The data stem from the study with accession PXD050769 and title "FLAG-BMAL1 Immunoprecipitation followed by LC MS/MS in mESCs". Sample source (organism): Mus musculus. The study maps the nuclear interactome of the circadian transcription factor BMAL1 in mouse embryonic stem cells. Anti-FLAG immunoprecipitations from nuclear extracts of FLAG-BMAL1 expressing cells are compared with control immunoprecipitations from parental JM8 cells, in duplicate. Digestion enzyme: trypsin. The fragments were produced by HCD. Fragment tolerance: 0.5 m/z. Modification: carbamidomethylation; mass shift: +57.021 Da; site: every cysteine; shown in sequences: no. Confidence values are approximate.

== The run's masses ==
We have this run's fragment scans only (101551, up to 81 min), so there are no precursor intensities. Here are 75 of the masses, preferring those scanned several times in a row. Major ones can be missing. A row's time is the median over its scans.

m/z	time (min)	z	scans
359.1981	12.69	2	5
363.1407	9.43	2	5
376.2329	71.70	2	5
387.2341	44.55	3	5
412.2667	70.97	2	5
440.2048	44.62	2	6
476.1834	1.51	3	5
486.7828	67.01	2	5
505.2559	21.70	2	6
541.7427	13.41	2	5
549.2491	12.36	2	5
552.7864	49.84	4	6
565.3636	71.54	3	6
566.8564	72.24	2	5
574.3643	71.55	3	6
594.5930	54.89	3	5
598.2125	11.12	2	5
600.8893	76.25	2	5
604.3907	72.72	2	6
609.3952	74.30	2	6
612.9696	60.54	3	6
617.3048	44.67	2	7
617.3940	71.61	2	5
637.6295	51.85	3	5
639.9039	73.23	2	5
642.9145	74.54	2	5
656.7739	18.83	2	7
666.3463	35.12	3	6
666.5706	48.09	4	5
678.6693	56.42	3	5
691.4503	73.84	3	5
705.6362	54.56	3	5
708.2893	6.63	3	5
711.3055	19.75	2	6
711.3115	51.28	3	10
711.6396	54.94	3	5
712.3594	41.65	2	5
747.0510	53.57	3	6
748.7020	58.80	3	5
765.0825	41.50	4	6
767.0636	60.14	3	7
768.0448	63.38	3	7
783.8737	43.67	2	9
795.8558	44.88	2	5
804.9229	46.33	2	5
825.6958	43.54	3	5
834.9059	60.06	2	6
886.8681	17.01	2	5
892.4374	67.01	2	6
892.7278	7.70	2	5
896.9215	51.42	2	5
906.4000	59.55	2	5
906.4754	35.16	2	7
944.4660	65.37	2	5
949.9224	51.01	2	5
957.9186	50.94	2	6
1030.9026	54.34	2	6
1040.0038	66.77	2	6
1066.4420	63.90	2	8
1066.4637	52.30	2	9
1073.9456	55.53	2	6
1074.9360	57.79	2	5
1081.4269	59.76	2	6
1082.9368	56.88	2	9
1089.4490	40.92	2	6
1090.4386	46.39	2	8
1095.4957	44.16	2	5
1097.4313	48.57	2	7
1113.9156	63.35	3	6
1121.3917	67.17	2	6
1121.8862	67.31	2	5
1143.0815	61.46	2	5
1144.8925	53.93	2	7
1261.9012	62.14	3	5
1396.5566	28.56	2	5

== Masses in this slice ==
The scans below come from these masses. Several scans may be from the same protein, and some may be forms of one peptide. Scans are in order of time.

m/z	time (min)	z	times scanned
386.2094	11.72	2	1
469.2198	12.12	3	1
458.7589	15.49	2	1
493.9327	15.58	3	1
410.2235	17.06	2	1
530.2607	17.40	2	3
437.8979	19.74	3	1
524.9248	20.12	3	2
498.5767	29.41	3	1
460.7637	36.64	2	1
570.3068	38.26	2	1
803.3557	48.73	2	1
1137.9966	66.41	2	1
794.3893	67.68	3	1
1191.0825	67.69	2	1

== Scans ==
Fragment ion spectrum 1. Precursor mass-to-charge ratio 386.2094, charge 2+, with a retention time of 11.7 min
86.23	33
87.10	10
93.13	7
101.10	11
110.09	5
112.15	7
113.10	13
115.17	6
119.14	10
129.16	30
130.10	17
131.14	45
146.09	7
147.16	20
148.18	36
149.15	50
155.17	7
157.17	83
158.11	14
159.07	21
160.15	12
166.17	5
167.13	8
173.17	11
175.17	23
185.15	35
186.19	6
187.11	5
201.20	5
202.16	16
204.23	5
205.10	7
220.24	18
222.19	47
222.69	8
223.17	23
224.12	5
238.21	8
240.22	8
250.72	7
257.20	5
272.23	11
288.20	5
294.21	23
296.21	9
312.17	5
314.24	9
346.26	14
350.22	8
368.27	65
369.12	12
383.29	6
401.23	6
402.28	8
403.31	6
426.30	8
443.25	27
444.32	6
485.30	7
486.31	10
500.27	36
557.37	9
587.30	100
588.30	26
Annotation: 175.17 is y1, 346.26 is y4, 443.25 is y5, 222.19 is y5(2+), 500.27 is y6, 250.72 is y6(2+), 587.30 is y7, 294.21 is y7(2+), 185.15 is b2, 272.23 is b3, 426.30 is b5, 167.13 is b2-H2O, 157.17 is a2, 86.23 is Imm-L/I, 444.32 is y5 13C, 588.30 is y7 13C
Hits:
1. ALSGPGGGR (high)

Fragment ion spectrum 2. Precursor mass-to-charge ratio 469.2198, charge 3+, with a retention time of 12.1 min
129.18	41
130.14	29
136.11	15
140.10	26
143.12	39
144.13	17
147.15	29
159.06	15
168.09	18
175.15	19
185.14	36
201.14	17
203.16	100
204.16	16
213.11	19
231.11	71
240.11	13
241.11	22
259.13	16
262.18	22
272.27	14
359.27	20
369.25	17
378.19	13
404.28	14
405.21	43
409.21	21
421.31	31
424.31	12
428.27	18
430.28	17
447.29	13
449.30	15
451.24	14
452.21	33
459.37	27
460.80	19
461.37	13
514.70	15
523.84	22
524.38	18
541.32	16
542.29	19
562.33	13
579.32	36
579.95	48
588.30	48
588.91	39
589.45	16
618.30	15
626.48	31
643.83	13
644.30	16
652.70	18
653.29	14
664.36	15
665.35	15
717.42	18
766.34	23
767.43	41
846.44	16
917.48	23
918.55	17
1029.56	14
Annotation: 147.15 is y1, 618.30 is y5, 717.42 is y6, 359.27 is y6(2+), 240.11 is y6(3+), 846.44 is y7, 917.48 is y8, 459.37 is y8(2+), 523.84 is y9(2+), 588.30 is y10(2+), 652.70 is y11(2+), 231.11 is b2, 129.18 is y1-H2O, 259.13 is y2-NH3, 213.11 is b2-H2O, 542.29 is b5-H2O, 203.16 is a2, 918.55 is y8 13C
Hits:
1. TEEEAEVREGEK (high)

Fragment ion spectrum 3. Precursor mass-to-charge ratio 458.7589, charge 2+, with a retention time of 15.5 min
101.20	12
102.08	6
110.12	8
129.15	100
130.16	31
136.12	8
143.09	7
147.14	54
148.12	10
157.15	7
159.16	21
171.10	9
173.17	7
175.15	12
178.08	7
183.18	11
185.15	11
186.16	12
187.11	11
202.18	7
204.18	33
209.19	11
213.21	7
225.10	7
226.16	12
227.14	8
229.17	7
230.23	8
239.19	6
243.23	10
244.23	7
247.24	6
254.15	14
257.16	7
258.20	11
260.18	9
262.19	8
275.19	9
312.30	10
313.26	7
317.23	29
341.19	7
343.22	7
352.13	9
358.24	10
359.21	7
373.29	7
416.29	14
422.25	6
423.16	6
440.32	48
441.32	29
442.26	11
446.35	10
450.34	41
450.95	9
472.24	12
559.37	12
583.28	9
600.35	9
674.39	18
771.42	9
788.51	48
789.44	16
Annotation: 147.14 is y1, 204.18 is y2, 317.23 is y3, 446.35 is y4, 559.37 is y5, 674.39 is y6, 788.51 is y7, 243.23 is b2, 358.24 is b3, 600.35 is b5, 129.15 is y1-H2O, 186.16 is y2-H2O, 771.42 is y7-NH3, 225.10 is b2-H2O, 226.16 is b2-NH3, 341.19 is b3-NH3, 583.28 is b5-NH3, 101.20 is a1, 789.44 is y7 13C
Hits:
1. KNDLELGK (high)

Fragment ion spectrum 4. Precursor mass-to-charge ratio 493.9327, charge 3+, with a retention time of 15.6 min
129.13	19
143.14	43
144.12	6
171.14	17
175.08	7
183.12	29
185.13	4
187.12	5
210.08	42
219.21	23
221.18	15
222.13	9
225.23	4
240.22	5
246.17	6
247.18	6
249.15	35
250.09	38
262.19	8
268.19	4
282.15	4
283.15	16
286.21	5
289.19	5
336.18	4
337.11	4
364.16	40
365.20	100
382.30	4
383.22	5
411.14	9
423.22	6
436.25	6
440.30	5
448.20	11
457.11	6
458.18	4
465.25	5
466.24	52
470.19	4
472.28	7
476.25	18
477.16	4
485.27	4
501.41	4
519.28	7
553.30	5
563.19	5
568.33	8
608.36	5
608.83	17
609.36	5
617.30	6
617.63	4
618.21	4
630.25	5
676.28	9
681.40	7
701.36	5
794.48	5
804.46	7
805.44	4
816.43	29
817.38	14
Annotation: 175.08 is y1, 440.30 is y3, 568.33 is y4, 681.40 is y5, 794.48 is y6, 466.24 is y7(2+), 553.30 is y9(2+), 617.30 is y10(2+), 219.21 is a2, 448.20 is b8-NH3(2+) or b8-H2O(2+)
Hits:
1. FVQSSHLIQHQR (high)

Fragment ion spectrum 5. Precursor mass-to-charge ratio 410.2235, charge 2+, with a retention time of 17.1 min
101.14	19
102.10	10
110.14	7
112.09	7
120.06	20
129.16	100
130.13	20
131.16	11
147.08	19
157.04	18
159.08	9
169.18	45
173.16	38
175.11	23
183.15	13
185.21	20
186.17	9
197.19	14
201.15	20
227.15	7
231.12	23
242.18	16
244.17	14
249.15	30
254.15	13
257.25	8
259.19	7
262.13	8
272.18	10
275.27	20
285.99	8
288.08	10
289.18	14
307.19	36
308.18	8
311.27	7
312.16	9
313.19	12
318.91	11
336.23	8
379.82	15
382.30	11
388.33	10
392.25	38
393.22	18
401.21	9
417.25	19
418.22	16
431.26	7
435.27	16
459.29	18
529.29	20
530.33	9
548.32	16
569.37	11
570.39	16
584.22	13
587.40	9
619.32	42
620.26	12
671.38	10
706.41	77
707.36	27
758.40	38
Annotation: 147.08 is y1, 307.19 is y2, 435.27 is y3, 548.32 is y4, 619.32 is y5, 706.41 is y6, 201.15 is b2, 272.18 is b3, 129.16 is y1-H2O, 289.18 is y2-H2O, 417.25 is y3-H2O, 183.15 is b2-H2O, 254.15 is b3-H2O, 173.16 is a2, 244.17 is a3, 401.21 is precursor-H2O(2+), 620.26 is y5 13C, 707.36 is y6 13C
Hits:
1. ISALQCK (high)

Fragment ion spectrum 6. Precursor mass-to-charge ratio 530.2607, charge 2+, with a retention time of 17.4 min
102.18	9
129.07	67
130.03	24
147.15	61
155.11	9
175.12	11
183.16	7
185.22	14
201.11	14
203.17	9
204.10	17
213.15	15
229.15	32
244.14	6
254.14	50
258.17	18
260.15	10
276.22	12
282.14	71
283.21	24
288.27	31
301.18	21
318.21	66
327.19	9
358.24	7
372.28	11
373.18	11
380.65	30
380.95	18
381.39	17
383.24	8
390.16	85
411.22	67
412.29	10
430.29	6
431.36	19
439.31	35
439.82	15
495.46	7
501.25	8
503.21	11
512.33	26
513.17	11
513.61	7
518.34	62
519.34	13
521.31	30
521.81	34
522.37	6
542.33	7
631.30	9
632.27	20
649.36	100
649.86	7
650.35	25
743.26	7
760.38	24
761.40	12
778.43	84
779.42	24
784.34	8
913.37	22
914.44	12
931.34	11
Annotation: 147.15 is y1, 276.22 is y2, 390.16 is y3, 518.34 is y4, 649.36 is y5, 778.43 is y6, 439.31 is y7(2+), 183.16 is b2, 282.14 is b3, 411.22 is b4, 542.33 is b5, 784.34 is b7, 913.37 is b8, 129.07 is y1-H2O, 258.17 is y2-H2O, 373.18 is y3-NH3, 501.25 is y4-NH3, 760.38 is y6-H2O, 430.29 is y7-H2O(2+), 155.11 is a2, 254.14 is a3, 383.24 is a4, 521.31 is precursor-H2O(2+), 412.29 is b4 13C, 519.34 is y4 13C, 779.42 is y6 13C, 914.44 is b8 13C
Hits:
1. (-17.03)-QAVEMKNEK (high)

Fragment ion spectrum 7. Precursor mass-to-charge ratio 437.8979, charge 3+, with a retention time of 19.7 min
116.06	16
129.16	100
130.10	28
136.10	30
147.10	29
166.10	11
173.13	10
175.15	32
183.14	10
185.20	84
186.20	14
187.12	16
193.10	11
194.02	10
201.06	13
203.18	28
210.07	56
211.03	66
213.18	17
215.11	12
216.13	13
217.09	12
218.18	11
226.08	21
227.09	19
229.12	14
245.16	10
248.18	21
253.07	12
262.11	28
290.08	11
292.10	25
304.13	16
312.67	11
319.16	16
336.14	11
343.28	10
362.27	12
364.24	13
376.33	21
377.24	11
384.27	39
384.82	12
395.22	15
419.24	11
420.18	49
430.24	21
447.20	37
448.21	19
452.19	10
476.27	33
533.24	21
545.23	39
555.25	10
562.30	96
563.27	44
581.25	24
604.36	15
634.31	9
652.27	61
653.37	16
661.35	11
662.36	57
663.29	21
Annotation: 147.10 is y1, 248.18 is y2, 476.27 is y4, 604.36 is y5, 384.27 is y6(2+), 555.25 is y9(2+), 166.10 is b3(2+), 430.24 is b4, 545.23 is b5, 129.16 is y1-H2O, 343.28 is y3-H2O, 175.15 is a2, 136.10 is Imm-Y
Hits:
1. DSKVDYKDITK (high)

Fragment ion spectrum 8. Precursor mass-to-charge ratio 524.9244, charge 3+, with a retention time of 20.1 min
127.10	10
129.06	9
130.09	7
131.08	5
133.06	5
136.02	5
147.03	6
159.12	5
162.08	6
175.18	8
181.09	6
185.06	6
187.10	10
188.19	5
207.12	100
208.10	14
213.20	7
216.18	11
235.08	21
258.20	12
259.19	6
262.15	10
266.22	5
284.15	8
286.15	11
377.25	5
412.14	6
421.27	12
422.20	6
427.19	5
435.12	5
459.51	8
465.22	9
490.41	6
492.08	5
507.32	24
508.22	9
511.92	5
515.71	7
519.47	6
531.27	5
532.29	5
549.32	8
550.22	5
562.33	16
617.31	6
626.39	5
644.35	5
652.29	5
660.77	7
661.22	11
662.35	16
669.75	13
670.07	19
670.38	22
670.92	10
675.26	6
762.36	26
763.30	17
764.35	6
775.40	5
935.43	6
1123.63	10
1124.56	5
Annotation: 147.03 is y1, 284.15 is y2, 421.27 is y3, 549.32 is y4, 662.35 is y5, 775.40 is y6, 935.43 is y7, 511.92 is y8(2+), 1123.63 is y9, 562.33 is y9(2+), 626.39 is y10(2+), 670.07 is y11(2+), 235.08 is b2, 129.06 is y1-H2O, 266.22 is y2-H2O, 531.27 is y4-H2O, 532.29 is y4-NH3, 644.35 is y5-H2O, 207.12 is a2, 1124.56 is y9 13C
Hits:
1. SFSQTSCLIQHHK (high)

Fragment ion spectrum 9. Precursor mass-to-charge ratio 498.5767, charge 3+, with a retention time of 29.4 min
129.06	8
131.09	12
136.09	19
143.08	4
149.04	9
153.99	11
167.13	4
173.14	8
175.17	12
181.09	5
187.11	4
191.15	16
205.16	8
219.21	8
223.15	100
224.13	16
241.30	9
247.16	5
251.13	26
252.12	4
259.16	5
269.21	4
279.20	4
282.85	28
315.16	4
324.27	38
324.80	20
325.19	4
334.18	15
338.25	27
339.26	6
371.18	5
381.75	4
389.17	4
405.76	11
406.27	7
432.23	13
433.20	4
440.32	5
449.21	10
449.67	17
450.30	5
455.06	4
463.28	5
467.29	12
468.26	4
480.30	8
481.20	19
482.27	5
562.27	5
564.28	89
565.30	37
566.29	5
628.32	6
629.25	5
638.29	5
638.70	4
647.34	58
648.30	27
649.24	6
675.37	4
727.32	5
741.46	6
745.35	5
Annotation: 175.17 is y1, 440.32 is y3, 628.32 is y5, 741.46 is y6, 371.18 is y6(2+), 324.27 is y8(3+), 638.29 is y11(2+), 191.15 is a2, 219.21 is b2 or b4(2+)
Hits:
1. AFSMSTQLTSHQR (fairly high)

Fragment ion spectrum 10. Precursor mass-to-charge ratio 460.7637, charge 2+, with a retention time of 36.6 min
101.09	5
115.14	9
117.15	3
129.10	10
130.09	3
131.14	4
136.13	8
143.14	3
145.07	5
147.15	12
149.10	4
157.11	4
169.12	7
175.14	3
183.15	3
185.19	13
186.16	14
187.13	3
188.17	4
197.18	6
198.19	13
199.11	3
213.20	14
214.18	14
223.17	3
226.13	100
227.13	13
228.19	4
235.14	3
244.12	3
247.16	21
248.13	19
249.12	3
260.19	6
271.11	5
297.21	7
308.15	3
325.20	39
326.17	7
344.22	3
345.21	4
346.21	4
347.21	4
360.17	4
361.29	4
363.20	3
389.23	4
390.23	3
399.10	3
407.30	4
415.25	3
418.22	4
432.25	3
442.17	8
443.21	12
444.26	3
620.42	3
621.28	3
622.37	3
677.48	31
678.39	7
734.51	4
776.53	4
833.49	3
Annotation: 147.15 is y1, 260.19 is y2, 407.30 is y3, 620.42 is y5, 677.48 is y6, 776.53 is y7, 833.49 is y8, 145.07 is b2, 244.12 is b3, 415.25 is b5, 129.10 is y1-H2O, 226.13 is b3-H2O, 117.15 is a2, 678.39 is y6 13C
Hits:
1. SGVGNVFIK (high)

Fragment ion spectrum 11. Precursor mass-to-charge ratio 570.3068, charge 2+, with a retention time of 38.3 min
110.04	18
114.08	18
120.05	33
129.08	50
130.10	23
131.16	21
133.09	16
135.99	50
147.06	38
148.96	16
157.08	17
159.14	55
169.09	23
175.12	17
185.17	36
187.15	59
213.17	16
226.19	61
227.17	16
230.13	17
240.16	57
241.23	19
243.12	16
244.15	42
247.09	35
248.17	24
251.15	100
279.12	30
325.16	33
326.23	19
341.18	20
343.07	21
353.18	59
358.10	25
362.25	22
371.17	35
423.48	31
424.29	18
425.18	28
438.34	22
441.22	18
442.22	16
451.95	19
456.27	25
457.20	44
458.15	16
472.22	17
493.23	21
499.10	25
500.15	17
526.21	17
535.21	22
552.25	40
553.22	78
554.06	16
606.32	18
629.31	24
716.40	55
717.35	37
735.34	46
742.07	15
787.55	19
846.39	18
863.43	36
Annotation: 147.06 is y1, 244.15 is y2, 629.31 is y6, 716.40 is y7, 787.55 is y8, 240.16 is b2, 353.18 is b3, 129.08 is y1-H2O, 226.19 is y2-H2O, 425.18 is y4-H2O, 493.23 is b5-H2O, 325.16 is a3
Hits:
1. (-17.03)-QQLASSVQAPK (high)

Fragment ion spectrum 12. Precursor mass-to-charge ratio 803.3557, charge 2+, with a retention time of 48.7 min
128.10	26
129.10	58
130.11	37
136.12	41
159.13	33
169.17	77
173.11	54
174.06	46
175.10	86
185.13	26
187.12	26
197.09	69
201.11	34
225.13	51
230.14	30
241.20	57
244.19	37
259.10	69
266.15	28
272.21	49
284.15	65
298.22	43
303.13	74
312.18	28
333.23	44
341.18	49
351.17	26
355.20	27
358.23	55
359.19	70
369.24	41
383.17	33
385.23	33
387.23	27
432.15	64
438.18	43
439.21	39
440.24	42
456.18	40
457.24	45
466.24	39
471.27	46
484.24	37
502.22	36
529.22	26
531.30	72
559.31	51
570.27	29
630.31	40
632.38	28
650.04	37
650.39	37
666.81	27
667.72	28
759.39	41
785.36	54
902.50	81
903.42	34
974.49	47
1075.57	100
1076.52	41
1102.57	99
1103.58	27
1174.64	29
Annotation: 175.10 is y1, 272.21 is y2, 359.19 is y3, 559.31 is y5, 630.31 is y6, 759.39 is y7, 974.49 is y9, 1075.57 is y10, 1174.64 is y11, 303.13 is b2, 432.15 is b3, 531.30 is b4, 632.38 is b5, 529.22 is y10-H2O(2+), 1076.52 is y10 13C
Hits:
1. (+42.01)-MEEVTSQEAAESPR (high)

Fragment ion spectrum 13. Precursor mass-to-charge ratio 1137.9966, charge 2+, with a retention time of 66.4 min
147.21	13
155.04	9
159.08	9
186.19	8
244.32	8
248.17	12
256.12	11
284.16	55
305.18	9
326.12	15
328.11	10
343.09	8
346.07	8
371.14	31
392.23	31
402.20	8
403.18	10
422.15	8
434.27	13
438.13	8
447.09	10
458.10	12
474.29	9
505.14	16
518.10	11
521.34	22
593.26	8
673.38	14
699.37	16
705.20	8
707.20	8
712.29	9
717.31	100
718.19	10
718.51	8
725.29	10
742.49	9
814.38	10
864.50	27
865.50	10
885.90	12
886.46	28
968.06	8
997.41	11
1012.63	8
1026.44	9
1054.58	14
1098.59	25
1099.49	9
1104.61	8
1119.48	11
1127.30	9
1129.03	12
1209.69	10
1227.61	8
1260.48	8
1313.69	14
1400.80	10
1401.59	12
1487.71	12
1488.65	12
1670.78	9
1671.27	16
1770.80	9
Annotation: 147.21 is y1, 248.17 is y2, 305.18 is y3, 392.23 is y4, 521.34 is y5, 717.31 is y7, 864.50 is y8, 1098.59 is y10, 1313.69 is y12, 1400.80 is y13, 1487.71 is y14, 1770.80 is y17, 885.90 is y17(2+), 505.14 is b4, 699.37 is y7-H2O, 1129.03 is precursor-H2O(2+), 718.19 is y7 13C, 865.50 is y8 13C, 1099.49 is y10 13C, 1488.65 is y14 13C
Hits:
1. (-17.03)-QMDFPGESSSQSFFPVESGTK (high)

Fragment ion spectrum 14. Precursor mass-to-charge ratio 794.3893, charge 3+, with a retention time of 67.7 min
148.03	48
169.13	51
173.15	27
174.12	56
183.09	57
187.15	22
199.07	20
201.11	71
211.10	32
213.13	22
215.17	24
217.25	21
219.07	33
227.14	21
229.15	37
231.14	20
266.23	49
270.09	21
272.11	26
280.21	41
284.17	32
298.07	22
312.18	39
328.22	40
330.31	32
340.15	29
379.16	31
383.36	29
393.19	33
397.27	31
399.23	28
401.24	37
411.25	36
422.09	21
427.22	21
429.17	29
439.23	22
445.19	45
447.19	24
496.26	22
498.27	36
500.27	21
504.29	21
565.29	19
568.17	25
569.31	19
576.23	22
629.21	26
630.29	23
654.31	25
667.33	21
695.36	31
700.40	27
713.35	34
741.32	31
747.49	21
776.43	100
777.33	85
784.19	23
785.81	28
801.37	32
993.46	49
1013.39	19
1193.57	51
Annotation: 148.03 is y1, 219.07 is y2, 445.19 is y4, 576.23 is y5, 713.35 is y6, 784.19 is y7, 201.11 is b2, 429.17 is b4, 215.17 is b4(2+), 500.27 is b5, 629.21 is b6, 700.40 is b7, 427.22 is y4-H2O, 183.09 is b2-H2O, 312.18 is b3-H2O, 411.25 is b4-H2O, 173.15 is a2
Hits:
1. LSEVAEAIQTVEVEVAHMPEAE (high)

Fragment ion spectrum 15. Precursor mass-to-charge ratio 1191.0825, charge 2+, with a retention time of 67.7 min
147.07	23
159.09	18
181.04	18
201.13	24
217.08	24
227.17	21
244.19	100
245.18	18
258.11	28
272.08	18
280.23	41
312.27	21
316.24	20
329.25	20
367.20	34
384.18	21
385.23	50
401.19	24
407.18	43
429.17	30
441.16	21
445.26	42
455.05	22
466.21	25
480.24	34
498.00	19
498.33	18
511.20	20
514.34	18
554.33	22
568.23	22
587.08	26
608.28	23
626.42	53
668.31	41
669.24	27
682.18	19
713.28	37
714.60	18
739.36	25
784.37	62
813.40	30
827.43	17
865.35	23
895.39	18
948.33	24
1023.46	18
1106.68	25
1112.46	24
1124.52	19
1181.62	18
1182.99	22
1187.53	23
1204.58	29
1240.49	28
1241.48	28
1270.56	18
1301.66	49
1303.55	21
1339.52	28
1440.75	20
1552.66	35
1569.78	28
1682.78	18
The same neutral mass as scan 14, in a different charge state and at about the same time. The peaks in common include that scan's b2, b4, y4, y6 and y7.
Annotation: 445.26 is y4, 713.28 is y6, 784.37 is y7, 1240.49 is y11, 1339.52 is y12, 1440.75 is y13, 201.13 is b2, 429.17 is b4, 813.40 is b8, 1270.56 is b12, 865.35 is y8-H2O, 1124.52 is b11-NH3, 401.19 is a4, 1569.78 is a15
Hits:
1. LSEVAEAIQTVEVEVAHMPEAE (fairly high)

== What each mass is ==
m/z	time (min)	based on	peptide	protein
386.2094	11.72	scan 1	ALSGPGGGR	Pnn
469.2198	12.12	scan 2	TEEEAEVREGEK	Pnn
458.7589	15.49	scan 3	KNDLELGK	Znf638
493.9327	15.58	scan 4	FVQSSHLIQHQR	Zfp7
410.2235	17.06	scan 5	ISALQCK	Znf638
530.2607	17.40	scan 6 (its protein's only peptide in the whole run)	(-17.03)-QAVEMKNEK	Heterogeneous ribonucleoprotein C1/C2 (Q9Z0Y3) (rests on one peptide)
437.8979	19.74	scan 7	DSKVDYKDITK	Znf638
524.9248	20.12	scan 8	SFSQTSCLIQHHK	Znf655
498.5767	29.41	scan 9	AFSMSTQLTSHQR	Zfp7
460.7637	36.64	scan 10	SGVGNVFIK	a variant or close relative of Pabpc1
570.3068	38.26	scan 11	(-17.03)-QQLASSVQAPK	Rbm28
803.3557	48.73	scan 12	(+42.01)-MEEVTSQEAAESPR	Znf655
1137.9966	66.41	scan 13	(-17.03)-QMDFPGESSSQSFFPVESGTK	Znf638
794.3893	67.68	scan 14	LSEVAEAIQTVEVEVAHMPEAE	Zbtb11
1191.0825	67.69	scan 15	LSEVAEAIQTVEVEVAHMPEAE	Zbtb11

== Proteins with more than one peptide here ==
- Scans 1 and 2: 2 peptides of Pinin (Pnn, O35691). These scans cover residues 46-54 and 365-376 of its 725 residues.
- Scans 3, 5, 7 and 13: 4 peptides of Zinc finger protein 638 (Znf638, Q61464). These scans cover residues 271-291, 1087-1094 and 1468-1485 of its 1960 residues.
- Scans 4 and 9: 2 peptides of Zinc finger protein 7 (Zfp7, Q3TFZ4). These scans cover residues 477-488 and 532-544 of its 685 residues.
- Scans 8 and 12: 2 peptides of Zinc finger protein 655 (Znf655, Q9CZP3). These scans cover residues 1-14 and 447-459 of its 541 residues.